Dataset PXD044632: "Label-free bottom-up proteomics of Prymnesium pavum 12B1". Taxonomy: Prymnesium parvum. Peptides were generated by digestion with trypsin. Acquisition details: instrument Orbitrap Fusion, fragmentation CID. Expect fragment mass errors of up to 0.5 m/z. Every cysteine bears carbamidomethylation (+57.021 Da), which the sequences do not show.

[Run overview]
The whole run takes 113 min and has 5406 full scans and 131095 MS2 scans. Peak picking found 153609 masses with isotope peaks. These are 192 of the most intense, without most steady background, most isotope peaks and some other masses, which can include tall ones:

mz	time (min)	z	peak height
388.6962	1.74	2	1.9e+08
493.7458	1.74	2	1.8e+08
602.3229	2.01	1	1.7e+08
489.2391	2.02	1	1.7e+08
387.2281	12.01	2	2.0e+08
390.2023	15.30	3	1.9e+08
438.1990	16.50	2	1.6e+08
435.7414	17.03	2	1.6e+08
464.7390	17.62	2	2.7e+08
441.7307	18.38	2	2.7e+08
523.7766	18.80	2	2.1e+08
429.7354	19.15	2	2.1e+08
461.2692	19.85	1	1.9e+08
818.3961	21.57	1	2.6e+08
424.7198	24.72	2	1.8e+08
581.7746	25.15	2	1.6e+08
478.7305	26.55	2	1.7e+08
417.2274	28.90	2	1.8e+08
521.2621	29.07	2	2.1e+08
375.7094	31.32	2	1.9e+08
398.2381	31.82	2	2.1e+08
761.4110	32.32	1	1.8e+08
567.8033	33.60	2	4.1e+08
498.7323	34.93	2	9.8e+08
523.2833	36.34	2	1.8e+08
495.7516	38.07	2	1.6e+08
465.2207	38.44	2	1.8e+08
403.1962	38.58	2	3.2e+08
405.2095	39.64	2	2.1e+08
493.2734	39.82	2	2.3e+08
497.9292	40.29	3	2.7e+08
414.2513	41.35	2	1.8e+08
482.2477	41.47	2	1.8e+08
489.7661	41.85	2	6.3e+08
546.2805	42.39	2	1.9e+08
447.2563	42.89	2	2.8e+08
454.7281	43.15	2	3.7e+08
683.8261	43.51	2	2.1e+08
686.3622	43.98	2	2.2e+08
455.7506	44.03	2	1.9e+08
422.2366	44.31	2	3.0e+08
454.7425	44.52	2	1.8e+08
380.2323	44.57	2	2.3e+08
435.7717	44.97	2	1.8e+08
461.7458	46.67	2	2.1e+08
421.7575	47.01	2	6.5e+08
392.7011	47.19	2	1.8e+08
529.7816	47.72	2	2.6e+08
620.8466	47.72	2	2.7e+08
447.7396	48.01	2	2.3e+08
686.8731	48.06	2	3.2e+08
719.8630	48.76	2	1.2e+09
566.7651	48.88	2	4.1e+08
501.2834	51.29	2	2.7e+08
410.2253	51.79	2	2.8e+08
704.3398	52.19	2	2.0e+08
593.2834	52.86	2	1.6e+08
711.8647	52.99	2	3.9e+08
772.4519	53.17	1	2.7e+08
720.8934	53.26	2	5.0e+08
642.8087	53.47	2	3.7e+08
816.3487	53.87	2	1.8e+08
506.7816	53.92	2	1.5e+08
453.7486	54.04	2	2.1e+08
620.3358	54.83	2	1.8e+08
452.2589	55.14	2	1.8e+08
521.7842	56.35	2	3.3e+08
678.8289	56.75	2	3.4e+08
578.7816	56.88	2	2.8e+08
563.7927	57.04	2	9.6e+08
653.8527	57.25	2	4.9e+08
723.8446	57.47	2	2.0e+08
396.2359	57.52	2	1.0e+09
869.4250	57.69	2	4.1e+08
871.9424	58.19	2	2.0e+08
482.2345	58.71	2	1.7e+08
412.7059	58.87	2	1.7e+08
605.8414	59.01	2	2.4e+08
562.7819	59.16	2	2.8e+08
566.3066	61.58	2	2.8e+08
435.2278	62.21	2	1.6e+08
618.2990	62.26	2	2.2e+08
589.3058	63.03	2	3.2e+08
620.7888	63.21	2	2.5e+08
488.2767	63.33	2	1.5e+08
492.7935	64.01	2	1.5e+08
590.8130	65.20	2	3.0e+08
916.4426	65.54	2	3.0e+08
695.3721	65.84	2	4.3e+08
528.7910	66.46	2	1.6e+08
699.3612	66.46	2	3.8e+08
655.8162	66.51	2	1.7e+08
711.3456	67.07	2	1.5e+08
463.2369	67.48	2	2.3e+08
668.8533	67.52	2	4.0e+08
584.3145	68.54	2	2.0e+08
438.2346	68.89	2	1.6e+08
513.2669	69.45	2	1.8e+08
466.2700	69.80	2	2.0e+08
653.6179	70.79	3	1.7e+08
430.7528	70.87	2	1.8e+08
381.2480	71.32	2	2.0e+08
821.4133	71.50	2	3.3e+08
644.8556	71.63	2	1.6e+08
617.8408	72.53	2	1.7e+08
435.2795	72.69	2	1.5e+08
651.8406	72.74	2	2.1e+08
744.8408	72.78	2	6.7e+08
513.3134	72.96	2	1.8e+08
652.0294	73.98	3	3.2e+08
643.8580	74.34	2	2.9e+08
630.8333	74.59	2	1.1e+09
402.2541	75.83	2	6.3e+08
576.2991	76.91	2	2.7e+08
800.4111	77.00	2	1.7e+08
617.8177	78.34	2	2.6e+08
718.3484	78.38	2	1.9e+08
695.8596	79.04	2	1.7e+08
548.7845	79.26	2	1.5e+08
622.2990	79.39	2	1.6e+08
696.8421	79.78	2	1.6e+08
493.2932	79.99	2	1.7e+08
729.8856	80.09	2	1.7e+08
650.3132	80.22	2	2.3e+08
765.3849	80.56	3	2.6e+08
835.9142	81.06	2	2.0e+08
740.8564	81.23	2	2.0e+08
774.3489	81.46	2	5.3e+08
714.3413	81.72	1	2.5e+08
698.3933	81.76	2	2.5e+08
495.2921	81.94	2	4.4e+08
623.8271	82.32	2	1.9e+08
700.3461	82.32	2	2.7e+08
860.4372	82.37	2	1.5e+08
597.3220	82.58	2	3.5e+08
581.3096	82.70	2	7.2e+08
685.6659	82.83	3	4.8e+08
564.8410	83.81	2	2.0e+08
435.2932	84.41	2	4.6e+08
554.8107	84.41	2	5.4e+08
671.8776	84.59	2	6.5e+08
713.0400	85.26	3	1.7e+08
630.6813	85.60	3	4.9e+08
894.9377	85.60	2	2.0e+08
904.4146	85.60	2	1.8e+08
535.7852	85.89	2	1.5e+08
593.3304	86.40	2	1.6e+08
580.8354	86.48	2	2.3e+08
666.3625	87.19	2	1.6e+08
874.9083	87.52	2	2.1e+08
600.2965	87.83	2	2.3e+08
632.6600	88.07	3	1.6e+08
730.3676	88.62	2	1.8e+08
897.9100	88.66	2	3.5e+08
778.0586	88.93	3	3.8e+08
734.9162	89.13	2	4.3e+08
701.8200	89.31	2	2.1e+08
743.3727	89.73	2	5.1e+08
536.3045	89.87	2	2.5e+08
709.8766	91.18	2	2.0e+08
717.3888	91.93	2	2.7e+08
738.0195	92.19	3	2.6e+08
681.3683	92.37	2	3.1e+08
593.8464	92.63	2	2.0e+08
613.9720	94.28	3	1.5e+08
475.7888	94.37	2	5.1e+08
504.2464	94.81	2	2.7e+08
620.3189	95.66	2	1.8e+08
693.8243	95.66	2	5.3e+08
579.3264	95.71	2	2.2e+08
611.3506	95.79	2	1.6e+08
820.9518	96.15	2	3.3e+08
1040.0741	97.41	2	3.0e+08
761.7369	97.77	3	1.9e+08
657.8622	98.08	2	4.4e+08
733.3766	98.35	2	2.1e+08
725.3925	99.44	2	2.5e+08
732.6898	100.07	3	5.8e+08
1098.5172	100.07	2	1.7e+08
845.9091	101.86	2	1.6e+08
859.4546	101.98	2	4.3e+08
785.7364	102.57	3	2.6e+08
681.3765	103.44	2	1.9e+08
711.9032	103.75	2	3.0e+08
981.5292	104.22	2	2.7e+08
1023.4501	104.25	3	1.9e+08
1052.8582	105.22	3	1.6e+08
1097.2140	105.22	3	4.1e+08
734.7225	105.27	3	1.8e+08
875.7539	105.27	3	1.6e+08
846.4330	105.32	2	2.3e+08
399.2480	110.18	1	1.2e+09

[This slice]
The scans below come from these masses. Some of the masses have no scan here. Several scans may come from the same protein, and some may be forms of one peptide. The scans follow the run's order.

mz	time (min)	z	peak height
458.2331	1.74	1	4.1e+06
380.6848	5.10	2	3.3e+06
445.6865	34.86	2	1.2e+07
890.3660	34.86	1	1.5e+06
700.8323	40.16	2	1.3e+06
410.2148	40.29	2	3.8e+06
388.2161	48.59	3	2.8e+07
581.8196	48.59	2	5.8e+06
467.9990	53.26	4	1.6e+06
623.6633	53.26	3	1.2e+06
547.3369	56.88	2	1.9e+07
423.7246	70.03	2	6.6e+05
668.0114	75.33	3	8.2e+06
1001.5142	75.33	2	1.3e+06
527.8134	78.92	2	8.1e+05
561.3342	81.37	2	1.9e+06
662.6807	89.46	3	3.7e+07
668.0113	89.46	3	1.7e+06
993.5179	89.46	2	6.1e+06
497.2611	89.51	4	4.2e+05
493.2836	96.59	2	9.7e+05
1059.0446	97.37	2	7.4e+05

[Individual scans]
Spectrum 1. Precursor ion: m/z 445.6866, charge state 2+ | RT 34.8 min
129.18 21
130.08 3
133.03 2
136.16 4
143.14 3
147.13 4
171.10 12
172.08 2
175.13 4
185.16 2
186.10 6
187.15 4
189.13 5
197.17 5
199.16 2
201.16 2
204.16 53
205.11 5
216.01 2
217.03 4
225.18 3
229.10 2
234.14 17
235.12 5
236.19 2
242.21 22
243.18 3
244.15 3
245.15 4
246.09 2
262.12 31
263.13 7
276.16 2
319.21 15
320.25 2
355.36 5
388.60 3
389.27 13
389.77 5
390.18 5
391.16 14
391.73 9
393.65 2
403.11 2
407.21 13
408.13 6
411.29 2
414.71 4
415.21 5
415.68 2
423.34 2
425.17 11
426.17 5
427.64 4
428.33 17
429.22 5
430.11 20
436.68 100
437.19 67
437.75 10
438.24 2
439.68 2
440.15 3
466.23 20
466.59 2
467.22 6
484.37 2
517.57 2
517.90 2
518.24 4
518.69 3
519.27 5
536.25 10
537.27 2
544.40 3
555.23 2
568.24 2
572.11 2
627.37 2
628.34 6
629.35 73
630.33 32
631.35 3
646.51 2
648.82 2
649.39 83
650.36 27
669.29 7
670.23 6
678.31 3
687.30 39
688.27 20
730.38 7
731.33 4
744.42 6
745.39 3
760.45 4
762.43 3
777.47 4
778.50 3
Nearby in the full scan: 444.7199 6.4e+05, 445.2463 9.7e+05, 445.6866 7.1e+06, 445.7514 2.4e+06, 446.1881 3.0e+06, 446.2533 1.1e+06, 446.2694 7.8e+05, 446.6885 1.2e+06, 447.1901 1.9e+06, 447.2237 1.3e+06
Fragment assignments:
147.13,y1
204.16,y2
319.21,y3
466.23,y4
629.35,y5
730.38,y6
262.12,b2
425.17,b3
687.30,b5
129.18,y1-H2O
244.15,b2-H2O
407.21,b3-H2O
669.29,b5-H2O
133.03,a1
234.14,a2
436.68,p-H2O^2
136.16,immonium Y
630.33,y5+i
688.27,b5+i
731.33,y6+i
Potential peptides:
1) CTYFDGK (prob. 0.99)
Protein: Citrate synthase (AB1Y20_017497, A0AB34JKF2)

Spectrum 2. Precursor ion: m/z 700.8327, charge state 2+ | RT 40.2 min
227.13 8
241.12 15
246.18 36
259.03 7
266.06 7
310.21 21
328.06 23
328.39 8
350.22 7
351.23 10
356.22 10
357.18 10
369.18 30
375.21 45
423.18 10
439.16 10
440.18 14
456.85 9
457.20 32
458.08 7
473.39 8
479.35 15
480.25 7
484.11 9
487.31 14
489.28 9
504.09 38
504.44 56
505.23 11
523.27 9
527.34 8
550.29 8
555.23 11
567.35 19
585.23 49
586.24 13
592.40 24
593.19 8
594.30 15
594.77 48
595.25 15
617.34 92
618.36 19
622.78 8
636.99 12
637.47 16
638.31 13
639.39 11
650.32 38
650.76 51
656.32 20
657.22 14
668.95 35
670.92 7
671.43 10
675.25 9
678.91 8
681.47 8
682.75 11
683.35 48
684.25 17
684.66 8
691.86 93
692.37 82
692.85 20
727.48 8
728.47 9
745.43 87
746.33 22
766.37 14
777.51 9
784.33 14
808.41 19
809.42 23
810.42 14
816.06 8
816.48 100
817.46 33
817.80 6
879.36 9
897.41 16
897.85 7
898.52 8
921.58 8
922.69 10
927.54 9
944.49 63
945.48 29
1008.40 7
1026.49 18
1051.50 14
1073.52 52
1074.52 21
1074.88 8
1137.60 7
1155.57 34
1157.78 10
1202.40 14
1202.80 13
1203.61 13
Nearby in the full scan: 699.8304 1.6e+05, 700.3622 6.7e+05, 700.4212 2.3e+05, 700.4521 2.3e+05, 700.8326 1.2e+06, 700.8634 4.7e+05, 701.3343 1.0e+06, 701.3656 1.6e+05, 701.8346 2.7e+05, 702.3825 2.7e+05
Fragment assignments:
246.18,y2
375.21,y3
504.44,y4
617.34,y5
745.43,y6
816.48,y7
944.49,y8
1073.52,y9
650.32,y11^2
328.06,b3
457.20,b4
585.23,b5
656.32,b6
784.33,b7
897.41,b8
1026.49,b9
1155.57,b10
310.21,b3-H2O
439.16,b4-H2O
567.35,b5-H2O
766.37,b7-H2O
879.36,b8-H2O
1008.40,b9-H2O
1137.60,b10-H2O
691.86,p-H2O^2
458.08,b4+i
586.24,b5+i
618.36,y5+i
746.33,y6+i
817.46,y7+i
945.48,y8+i
1074.52,y9+i
Potential peptides:
1) TPEEQAQLEEAR (prob. 0.99)
Protein: CS domain-containing protein (AB1Y20_004362, A0AB34IWP2)

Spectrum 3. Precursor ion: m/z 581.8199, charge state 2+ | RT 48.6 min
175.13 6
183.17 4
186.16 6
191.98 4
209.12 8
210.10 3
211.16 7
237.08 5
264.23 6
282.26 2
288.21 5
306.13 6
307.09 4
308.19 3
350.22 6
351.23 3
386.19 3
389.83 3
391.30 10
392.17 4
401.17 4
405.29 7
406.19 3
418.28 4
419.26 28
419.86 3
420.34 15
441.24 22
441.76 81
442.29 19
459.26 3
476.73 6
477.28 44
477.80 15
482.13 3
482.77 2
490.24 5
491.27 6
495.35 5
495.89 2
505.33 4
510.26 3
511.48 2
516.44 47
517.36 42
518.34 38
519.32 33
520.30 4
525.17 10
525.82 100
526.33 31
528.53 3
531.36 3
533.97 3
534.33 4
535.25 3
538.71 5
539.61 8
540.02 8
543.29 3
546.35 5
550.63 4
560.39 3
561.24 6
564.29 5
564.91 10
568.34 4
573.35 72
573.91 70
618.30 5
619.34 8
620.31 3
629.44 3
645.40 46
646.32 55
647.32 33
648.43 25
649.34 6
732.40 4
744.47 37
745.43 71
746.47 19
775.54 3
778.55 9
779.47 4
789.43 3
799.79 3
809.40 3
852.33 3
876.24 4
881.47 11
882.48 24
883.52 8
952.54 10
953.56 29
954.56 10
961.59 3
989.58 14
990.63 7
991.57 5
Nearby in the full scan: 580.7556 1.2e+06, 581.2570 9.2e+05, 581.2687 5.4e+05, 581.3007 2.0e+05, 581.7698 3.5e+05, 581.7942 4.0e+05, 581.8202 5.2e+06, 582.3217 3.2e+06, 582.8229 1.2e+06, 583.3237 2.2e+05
Fragment assignments:
175.13,y1
288.21,y2
516.44,y4
645.40,y5
744.47,y6
881.47,y7
441.24,y7^2
952.54,y8
211.16,b2
282.26,b3
264.23,b3-H2O
629.44,b6-H2O
183.17,a2
391.30,a4
419.26,y3 or b4
Potential peptides:
1) LPAHVEPMIR (prob. 0.99)
Protein: Citrate synthase (AB1Y20_017497, A0AB34JKF2)

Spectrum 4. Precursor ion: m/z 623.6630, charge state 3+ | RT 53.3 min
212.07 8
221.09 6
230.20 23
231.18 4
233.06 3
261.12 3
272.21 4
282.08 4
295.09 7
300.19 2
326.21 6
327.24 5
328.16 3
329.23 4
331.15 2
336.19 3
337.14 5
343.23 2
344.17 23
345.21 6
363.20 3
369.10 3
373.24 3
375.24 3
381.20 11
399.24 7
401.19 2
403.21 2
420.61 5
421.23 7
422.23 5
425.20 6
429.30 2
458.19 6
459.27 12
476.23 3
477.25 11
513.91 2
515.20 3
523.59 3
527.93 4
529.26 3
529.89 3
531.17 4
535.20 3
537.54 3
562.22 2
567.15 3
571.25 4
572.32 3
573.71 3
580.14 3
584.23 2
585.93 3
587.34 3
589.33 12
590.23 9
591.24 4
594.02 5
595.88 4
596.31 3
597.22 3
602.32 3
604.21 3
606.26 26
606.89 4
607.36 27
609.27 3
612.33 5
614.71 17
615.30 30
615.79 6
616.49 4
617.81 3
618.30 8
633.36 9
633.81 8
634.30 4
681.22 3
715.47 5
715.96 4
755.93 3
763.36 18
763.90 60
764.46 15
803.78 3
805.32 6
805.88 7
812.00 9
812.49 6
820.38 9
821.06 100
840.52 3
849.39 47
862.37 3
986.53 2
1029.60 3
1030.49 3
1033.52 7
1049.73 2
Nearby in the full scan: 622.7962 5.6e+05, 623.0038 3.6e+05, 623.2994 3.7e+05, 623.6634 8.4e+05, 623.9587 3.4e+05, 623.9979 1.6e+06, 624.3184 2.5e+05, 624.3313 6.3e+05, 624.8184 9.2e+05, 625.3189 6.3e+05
Fragment assignments:
373.24,y3
840.52,y8
633.36,y12^2
477.25,y13^3
763.90,y14^2
820.38,y15^2
230.20,b2
344.17,b3
604.21,b5
1029.60,b9
Potential peptides:
1) TKNPYPNVDSHSGVLLK (prob. 0.99)
Protein: Citrate synthase (AB1Y20_017497, A0AB34JKF2)

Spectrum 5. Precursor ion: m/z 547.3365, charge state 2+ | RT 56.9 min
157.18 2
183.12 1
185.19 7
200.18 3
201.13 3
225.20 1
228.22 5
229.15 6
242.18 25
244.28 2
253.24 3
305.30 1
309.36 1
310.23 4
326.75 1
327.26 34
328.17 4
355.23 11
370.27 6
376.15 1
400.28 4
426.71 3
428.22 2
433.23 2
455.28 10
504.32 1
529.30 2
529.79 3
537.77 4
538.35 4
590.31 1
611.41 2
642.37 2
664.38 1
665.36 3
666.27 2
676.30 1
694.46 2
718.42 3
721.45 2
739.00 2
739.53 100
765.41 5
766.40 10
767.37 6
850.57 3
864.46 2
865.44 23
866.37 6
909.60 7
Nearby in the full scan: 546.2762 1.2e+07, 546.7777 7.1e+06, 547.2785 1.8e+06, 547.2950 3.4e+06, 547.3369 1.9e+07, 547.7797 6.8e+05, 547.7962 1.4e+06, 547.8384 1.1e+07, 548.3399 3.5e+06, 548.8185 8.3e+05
Fragment assignments:
400.28,y3
642.37,y5
739.53,y6
370.27,y6^2
909.60,y8
455.28,y8^2
185.19,b2
242.18,b3
355.23,b4
694.46,b7
850.57,b8
327.26,a4
538.35,p-H2O^2
Potential peptides:
1) ALGLPLERPK (prob. 0.99)
Protein: Citrate synthase (AB1Y20_017497, A0AB34JKF2)

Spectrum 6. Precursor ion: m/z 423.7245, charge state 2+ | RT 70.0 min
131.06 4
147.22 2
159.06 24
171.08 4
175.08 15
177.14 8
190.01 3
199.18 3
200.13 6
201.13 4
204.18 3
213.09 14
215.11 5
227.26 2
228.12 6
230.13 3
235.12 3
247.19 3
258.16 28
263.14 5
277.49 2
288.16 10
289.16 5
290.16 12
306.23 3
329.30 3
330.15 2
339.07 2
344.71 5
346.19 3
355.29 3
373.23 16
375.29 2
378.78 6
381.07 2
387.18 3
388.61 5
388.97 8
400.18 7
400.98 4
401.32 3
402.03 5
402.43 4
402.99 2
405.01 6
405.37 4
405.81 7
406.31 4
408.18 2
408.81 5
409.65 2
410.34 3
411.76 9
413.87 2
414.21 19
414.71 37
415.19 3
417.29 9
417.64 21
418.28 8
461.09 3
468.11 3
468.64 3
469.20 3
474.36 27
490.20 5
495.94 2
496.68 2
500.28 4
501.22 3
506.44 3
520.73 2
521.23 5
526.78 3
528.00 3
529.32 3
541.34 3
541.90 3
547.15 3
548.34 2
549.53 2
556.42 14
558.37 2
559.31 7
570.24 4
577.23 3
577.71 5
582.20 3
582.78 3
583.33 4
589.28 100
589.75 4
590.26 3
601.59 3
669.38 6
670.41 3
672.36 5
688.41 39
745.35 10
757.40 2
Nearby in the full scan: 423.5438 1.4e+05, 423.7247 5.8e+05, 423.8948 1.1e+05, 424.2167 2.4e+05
Fragment assignments:
175.08,y1
288.16,y2
474.36,y3
589.28,y4
688.41,y5
745.35,y6
258.16,b3
559.31,b5
672.36,b6
131.06,a2
230.13,a3
373.23,b4 or y6^2
414.71,p-H2O^2
Potential peptides:
1) TGVDWLR (prob. 0.99)
Protein: AAA+ ATPase domain-containing protein (AB1Y20_012615, A0AB34ILW0)

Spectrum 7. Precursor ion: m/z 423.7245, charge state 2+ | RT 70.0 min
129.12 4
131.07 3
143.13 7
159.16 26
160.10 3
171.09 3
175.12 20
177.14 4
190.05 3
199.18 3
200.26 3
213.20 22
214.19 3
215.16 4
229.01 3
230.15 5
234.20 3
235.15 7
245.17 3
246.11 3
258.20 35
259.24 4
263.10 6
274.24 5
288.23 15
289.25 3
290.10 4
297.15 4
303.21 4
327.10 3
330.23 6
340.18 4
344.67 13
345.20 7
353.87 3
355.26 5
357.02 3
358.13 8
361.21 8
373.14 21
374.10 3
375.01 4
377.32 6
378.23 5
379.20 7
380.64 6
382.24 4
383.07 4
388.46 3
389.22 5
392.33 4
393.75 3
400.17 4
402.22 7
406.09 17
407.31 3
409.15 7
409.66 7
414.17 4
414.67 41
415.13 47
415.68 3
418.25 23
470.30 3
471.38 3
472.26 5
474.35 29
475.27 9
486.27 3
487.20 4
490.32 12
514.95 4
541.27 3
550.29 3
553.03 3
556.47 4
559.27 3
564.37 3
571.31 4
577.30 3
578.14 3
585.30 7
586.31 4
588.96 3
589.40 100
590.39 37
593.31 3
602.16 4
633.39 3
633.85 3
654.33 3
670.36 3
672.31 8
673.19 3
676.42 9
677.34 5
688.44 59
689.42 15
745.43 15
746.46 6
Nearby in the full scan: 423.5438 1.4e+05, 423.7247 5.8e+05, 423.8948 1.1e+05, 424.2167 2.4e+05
Same precursor as scan 6 and at about the same time. Recurring here: that scan's b5, b6, y1, y2, y3, y4, y5 and y6.
Fragment assignments:
175.12,y1
288.23,y2
474.35,y3
589.40,y4
688.44,y5
344.67,y5^2
745.43,y6
258.20,b3
373.14,b4
559.27,b5
672.31,b6
571.31,y4-H2O
541.27,b5-H2O
654.33,b6-H2O
230.15,a3
415.13,p-H2O^2
374.10,b4+i
475.27,y3+i
590.39,y4+i
673.19,b6+i
689.42,y5+i
746.46,y6+i
Potential peptides:
1) TGVDWLR (prob. 0.98)
Protein: AAA+ ATPase domain-containing protein (AB1Y20_012615, A0AB34ILW0)

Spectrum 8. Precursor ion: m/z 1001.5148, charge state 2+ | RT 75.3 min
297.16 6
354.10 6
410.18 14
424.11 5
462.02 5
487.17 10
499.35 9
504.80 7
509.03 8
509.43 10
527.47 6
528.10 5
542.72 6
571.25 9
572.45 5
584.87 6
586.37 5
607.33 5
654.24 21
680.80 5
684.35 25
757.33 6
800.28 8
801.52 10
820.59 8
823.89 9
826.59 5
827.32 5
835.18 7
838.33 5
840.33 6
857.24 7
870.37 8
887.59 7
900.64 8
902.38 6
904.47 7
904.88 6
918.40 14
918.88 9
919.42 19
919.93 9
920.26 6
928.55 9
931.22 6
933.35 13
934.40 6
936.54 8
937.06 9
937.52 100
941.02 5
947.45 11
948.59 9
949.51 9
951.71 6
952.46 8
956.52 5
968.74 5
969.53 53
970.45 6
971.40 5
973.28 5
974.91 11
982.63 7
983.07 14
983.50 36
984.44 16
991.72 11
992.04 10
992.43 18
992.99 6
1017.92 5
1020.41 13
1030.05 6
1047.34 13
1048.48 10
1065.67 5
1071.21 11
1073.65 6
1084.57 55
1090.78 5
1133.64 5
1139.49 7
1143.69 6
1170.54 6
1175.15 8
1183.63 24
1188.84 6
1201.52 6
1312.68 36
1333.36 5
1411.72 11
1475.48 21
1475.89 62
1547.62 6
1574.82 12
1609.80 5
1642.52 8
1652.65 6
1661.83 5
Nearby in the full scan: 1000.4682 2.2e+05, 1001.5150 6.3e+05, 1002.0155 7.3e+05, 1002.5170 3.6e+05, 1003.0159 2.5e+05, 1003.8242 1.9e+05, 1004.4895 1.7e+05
Fragment assignments:
571.25,y5
684.35,y6
840.33,y8
937.52,y9
1084.57,y10
1183.63,y11
1312.68,y12
1475.89,y13
1574.82,y14
527.47,b5
918.40,b8
1065.67,b9
1661.83,b15
928.55,b17^2
410.18,b4-H2O
509.43,b5-H2O
801.52,b7-H2O
1201.52,b11-H2O
499.35,a5
992.43,p-H2O^2
Potential peptides:
1) LVNTVYEVM[Oxidation]PGVLTEHGK (prob. 0.99)
Protein: Citrate synthase (AB1Y20_017497, A0AB34JKF2)

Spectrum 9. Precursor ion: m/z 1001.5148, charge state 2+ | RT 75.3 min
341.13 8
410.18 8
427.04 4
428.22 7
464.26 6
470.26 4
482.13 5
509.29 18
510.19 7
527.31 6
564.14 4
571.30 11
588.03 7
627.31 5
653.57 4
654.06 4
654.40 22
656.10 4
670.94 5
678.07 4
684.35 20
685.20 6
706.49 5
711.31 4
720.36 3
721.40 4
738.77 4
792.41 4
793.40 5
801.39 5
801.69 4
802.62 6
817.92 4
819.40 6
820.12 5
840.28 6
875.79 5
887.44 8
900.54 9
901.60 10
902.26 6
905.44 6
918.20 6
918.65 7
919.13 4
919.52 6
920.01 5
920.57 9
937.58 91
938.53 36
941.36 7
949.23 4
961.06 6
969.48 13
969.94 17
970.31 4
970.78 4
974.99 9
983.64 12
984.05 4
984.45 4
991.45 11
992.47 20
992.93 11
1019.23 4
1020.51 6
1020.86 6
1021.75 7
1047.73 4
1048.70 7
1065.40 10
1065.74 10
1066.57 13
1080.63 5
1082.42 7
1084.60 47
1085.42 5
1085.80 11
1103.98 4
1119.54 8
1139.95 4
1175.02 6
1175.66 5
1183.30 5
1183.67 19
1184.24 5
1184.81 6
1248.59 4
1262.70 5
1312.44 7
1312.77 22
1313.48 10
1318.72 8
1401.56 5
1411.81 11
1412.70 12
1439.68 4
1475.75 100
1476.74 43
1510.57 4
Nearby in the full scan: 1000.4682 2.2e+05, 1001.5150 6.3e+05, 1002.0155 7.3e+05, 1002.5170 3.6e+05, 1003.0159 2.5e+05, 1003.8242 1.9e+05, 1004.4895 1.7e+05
The same precursor as scan 8 and at about the same time. Recurring here: scan 8's b8, y5, y6, y9, y10, y11, y12 and y13.
Fragment assignments:
470.26,y4
571.30,y5
684.35,y6
937.58,y9
1084.60,y10
1183.67,y11
1312.77,y12
1475.75,y13
428.22,b4
527.31,b5
819.40,b7
918.65,b8
1318.72,b12
920.57,y9-NH3
1066.57,y10-H2O
509.29,b5-H2O
801.39,b7-H2O
900.54,b8-H2O
901.60,b8-NH3
992.47,p-H2O^2
510.19,b5-H2O+i
685.20,y6+i
938.53,y9+i
1085.42,y10+i
1476.74,y13+i
Potential peptides:
1) LVNTVYEVM[Oxidation]PGVLTEHGK (prob. 0.99)
Protein: Citrate synthase (AB1Y20_017497, A0AB34JKF2)

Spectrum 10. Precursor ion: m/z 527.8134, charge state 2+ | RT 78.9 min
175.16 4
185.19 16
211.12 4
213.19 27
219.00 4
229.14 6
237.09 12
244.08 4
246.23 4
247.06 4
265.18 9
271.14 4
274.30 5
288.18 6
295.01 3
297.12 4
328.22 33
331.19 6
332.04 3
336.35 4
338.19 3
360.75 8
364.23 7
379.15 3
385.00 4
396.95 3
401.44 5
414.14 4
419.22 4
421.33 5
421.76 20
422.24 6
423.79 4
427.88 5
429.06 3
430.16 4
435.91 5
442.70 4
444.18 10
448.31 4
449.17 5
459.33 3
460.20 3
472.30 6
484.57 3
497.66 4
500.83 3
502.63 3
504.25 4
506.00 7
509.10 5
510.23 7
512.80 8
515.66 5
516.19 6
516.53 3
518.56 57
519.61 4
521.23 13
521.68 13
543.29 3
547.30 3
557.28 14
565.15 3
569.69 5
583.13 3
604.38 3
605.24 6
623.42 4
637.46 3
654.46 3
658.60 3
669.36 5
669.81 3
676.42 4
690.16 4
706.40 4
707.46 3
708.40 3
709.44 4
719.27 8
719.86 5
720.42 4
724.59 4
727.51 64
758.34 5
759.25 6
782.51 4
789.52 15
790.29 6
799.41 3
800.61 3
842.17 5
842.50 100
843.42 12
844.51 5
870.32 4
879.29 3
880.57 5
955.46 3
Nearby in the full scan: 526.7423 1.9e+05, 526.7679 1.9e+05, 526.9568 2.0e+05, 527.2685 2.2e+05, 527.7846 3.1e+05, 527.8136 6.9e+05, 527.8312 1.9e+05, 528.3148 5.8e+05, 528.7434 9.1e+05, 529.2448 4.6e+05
Fragment assignments:
175.16,y1
288.18,y2
472.30,y4
727.51,y7
842.50,y8
421.76,y8^2
213.19,b2
328.22,b3
654.46,b7
880.57,b9
709.44,y7-H2O
185.19,a2
518.56,p-H2O^2
843.42,y8+i
Potential peptides:
1) VLDPSAALLR (prob. 0.99)
Protein: AAA+ ATPase domain-containing protein (AB1Y20_012615, A0AB34ILW0)

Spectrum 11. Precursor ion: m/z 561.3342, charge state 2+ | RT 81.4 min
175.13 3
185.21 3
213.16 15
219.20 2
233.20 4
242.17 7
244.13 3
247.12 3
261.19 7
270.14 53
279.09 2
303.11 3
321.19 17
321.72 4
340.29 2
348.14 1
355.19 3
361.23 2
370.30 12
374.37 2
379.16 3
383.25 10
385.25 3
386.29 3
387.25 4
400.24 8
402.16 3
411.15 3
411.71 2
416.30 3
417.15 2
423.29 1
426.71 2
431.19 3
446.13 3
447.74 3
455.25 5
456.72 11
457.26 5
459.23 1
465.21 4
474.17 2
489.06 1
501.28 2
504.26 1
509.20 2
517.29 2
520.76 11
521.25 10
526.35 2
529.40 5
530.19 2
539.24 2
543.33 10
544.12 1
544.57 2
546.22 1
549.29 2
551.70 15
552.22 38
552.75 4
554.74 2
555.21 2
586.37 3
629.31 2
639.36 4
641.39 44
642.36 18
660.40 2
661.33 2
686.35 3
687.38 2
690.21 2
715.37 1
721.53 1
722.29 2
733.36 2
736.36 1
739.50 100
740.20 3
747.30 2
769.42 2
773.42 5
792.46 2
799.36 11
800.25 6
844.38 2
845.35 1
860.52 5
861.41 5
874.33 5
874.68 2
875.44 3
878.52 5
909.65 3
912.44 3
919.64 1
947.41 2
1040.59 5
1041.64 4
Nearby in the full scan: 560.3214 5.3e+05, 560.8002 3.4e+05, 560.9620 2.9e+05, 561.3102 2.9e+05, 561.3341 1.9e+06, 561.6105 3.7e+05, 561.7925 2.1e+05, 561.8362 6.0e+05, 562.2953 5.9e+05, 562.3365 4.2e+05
Relative to scan 5, the neutral mass is about 28.00 Da heavier. The peaks in common include scan 5's y3, y6, y6^2 and y8. Moved by the same mass: that scan's b2 to 213.16, b3 to 270.14, b4 to 383.25, b8 to 878.52.
Fragment assignments:
244.13,y2
400.24,y3
529.40,y4
739.50,y6
370.30,y6^2
909.65,y8
213.16,b2
270.14,b3
383.25,b4
878.52,b8
860.52,b8-H2O
185.21,a2
242.17,a3
355.19,a4
552.22,p-H2O^2
Potential peptides:
1) [Formyl]-ALGLPLERPK (prob. 0.85)
2) something else (prob. 0.15)
Protein: Citrate synthase (AB1Y20_017497, A0AB34JKF2)

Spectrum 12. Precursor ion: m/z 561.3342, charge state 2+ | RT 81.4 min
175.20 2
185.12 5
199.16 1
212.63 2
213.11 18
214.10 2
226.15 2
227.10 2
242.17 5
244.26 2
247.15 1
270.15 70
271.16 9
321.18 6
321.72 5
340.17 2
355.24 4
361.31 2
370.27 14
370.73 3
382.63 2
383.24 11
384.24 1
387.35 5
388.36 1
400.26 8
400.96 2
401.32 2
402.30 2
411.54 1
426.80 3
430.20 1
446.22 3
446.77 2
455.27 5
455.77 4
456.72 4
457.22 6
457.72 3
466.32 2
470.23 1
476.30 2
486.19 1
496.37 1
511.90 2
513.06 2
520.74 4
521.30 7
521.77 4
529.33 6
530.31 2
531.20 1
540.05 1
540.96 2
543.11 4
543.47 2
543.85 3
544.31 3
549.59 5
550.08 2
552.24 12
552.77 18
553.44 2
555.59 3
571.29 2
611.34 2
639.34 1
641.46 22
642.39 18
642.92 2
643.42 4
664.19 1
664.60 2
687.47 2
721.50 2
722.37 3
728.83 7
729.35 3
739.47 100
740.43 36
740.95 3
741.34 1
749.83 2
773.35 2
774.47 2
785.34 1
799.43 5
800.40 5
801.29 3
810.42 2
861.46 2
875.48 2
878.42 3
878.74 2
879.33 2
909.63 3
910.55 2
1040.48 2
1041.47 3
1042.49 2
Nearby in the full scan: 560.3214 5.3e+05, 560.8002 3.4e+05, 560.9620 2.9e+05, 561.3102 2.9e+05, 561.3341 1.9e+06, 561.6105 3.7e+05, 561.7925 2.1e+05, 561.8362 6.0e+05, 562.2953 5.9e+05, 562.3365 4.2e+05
Same precursor as scan 11 and at about the same time. The peaks in common include scan 11's b3, b4, b8, y3, y4, y6, y6^2 and y8.
Fragment assignments:
400.26,y3
529.33,y4
642.39,y5
321.72,y5^2
739.47,y6
370.27,y6^2
426.80,y7^2
909.63,y8
455.27,y8^2
213.11,b2
270.15,b3
383.24,b4
722.37,b7
878.42,b8
861.46,b8-NH3
185.12,a2
242.17,a3
355.24,a4
552.24,p-H2O^2
384.24,b4+i
530.31,y4+i
740.43,y6+i
910.55,y8+i
Potential peptides:
1) [Formyl]-ALGLPLERPK (prob. 0.90)
Protein: Citrate synthase (AB1Y20_017497, A0AB34JKF2)

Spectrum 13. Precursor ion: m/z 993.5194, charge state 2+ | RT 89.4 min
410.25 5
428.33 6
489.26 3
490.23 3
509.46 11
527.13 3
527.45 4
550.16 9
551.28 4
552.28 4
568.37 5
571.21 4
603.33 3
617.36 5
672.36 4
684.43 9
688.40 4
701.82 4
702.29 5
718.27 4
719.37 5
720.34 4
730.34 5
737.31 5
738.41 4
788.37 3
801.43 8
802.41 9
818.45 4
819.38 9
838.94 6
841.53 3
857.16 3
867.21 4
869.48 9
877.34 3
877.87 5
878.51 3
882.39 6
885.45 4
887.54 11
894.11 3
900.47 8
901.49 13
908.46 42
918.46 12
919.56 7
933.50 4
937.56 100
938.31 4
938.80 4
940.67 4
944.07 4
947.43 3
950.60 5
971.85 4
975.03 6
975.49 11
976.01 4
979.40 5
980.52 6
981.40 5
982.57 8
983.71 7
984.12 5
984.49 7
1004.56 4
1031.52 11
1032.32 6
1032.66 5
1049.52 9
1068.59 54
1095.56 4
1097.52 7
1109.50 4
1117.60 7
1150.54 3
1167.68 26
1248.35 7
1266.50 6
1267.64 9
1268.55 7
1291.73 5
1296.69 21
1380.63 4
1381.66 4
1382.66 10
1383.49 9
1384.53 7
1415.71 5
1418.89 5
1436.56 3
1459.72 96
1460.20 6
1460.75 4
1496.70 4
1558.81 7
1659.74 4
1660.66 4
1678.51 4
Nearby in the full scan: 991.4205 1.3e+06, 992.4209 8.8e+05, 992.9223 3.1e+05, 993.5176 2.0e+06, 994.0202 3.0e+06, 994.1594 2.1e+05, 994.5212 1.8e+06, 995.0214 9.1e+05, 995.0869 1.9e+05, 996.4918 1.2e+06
Compared with scan 8, this peptide measures about 15.99 Da lighter. Recurring here: scan 8's b5, b8, y6 and y9. Shifted by that mass: that scan's b9 to 1049.52, y10 to 1068.59, y11 to 1167.68, y12 to 1296.69, y13 to 1459.72.
Fragment assignments:
684.43,y6
937.56,y9
1068.59,y10
1167.68,y11
1296.69,y12
1459.72,y13
730.34,y13^2
1558.81,y14
887.54,y16^2
428.33,b4
527.45,b5
819.38,b7
918.46,b8
1049.52,b9
1415.71,b13
410.25,b4-H2O
509.46,b5-H2O
672.36,b6-H2O
801.43,b7-H2O
802.41,b7-NH3
900.47,b8-H2O
901.49,b8-NH3
1031.52,b9-H2O
Potential peptides:
1) LVNTVYEVMPGVLTEHGK (prob. 0.99)
Protein: Citrate synthase (AB1Y20_017497, A0AB34JKF2)

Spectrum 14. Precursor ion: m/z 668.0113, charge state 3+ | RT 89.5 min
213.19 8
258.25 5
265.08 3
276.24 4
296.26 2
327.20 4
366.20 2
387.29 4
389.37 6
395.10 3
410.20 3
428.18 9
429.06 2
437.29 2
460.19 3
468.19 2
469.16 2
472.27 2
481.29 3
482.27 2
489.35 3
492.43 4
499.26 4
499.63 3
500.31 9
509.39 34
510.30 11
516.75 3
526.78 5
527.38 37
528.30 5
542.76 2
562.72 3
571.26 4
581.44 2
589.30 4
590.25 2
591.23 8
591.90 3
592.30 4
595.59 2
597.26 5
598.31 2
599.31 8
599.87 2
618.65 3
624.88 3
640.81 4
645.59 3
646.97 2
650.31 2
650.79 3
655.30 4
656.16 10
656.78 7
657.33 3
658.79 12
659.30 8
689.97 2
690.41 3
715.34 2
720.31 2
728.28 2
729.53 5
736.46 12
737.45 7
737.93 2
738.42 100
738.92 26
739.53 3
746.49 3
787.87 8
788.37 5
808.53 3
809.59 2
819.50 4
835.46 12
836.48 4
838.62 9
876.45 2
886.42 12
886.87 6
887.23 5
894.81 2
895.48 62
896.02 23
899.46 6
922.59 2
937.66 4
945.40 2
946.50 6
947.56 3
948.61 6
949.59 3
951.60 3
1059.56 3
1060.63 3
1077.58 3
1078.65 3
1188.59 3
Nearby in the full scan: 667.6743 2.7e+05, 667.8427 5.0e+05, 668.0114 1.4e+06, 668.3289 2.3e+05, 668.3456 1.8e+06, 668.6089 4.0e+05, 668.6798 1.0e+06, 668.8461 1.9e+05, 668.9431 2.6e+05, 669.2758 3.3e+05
The same neutral mass as scan 8, in a different charge state, but 14 min later. Shared peaks include scan 8's b5, y5 and y9.
Fragment assignments:
571.26,y5
937.66,y9
738.42,y13^2
838.62,y15^2
895.48,y16^2
213.19,b2
327.20,b3
428.18,b4
527.38,b5
690.41,b6
819.50,b7
886.42,y16-H2O^2
509.39,b5-H2O
429.06,b4+i
510.30,b5-H2O+i
528.30,b5+i
Potential peptides:
1) LVNTVYEVM[Oxidation]PGVLTEHGK (prob. 0.99)
Protein: Citrate synthase (AB1Y20_017497, A0AB34JKF2)

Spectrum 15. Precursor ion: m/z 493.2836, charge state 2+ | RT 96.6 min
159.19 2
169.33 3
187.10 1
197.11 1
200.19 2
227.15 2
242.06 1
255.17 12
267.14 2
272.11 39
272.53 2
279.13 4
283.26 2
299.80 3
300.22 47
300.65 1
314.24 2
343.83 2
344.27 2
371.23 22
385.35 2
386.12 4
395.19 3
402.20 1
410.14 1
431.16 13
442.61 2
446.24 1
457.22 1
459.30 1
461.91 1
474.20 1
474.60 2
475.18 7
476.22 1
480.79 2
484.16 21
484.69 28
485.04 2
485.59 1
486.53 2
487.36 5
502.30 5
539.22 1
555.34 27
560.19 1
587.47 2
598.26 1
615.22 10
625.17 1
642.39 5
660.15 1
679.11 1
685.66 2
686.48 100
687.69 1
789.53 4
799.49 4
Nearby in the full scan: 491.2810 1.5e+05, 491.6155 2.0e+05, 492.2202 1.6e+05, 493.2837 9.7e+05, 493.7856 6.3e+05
Fragment assignments:
371.23,y3
555.34,y5
686.48,y6
343.83,y6^2
799.49,y7
300.22,b2
431.16,b3
502.30,b4
615.22,b5
272.11,a2
Potential peptides:
1) WLMALPVR (prob. 0.98)
Protein: PUA domain-containing protein (AB1Y20_004387, A0AB34IYQ2)

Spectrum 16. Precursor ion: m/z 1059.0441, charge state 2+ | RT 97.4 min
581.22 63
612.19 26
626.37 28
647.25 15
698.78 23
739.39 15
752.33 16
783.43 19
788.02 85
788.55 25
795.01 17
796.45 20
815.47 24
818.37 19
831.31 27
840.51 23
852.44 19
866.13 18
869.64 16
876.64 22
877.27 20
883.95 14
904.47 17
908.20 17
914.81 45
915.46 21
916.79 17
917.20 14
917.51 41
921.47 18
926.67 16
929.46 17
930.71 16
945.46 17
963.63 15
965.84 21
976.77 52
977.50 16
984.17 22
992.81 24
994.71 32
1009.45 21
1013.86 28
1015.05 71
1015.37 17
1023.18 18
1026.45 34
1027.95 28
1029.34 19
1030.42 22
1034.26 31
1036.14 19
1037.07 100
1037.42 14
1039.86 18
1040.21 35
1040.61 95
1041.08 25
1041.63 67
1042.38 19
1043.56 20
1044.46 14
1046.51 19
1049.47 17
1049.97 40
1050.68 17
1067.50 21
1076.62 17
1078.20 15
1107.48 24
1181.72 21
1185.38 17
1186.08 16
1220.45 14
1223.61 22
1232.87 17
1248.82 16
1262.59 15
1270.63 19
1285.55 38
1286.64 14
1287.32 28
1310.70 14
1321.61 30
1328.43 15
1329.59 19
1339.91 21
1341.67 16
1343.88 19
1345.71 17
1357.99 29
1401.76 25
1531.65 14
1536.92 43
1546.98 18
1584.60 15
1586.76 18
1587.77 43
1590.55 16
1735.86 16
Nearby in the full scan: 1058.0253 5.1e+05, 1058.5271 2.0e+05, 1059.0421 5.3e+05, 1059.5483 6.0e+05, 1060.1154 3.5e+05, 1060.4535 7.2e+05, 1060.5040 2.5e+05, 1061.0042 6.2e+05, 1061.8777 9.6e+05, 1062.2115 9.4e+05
Fragment assignments: none made
Potential peptides: none found

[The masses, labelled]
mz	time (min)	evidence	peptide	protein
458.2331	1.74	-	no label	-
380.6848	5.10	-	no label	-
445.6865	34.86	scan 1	CTYFDGK	Citrate synthase (A0AB34JKF2)
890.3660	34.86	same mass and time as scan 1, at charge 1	CTYFDGK	Citrate synthase (A0AB34JKF2)
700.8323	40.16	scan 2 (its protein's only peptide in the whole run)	TPEEQAQLEEAR	CS domain-containing protein (A0AB34IWP2) (rests on one peptide)
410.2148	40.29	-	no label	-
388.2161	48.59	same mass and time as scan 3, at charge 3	LPAHVEPMIR	Citrate synthase (A0AB34JKF2)
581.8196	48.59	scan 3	LPAHVEPMIR	Citrate synthase (A0AB34JKF2)
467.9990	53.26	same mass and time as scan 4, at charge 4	TKNPYPNVDSHSGVLLK	Citrate synthase (A0AB34JKF2)
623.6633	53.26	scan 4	TKNPYPNVDSHSGVLLK	Citrate synthase (A0AB34JKF2)
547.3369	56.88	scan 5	ALGLPLERPK	Citrate synthase (A0AB34JKF2)
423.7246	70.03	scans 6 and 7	TGVDWLR	AAA+ ATPase domain-containing protein (A0AB34ILW0)
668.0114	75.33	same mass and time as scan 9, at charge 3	LVNTVYEVM[Oxidation]PGVLTEHGK	Citrate synthase (A0AB34JKF2)
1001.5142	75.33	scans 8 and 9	LVNTVYEVM[Oxidation]PGVLTEHGK	Citrate synthase (A0AB34JKF2)
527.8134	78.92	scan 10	VLDPSAALLR	AAA+ ATPase domain-containing protein (A0AB34ILW0)
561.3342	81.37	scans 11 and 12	[Formyl]-ALGLPLERPK	Citrate synthase (A0AB34JKF2)
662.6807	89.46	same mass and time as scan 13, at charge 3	LVNTVYEVMPGVLTEHGK	Citrate synthase (A0AB34JKF2)
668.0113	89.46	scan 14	LVNTVYEVM[Oxidation]PGVLTEHGK	Citrate synthase (A0AB34JKF2)
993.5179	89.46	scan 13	LVNTVYEVMPGVLTEHGK	Citrate synthase (A0AB34JKF2)
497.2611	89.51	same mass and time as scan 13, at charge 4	LVNTVYEVMPGVLTEHGK	Citrate synthase (A0AB34JKF2)
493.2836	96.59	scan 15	WLMALPVR	PUA domain-containing protein (A0AB34IYQ2)
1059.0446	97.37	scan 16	no label	-

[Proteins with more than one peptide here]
- Scans 1, 3, 4, 5, 8, 9, 11, 12, 13 and 14: 5 peptides of Citrate synthase (AB1Y20_017497, A0AB34JKF2). These scans cover residues 150-159, 222-228, 381-415 and 446-455 of its 474 residues.
- Scans 6, 7 and 10: 2 peptides of AAA+ ATPase domain-containing protein (AB1Y20_012615, A0AB34ILW0). These scans cover residues 103-109 and 183-192 of its 814 residues.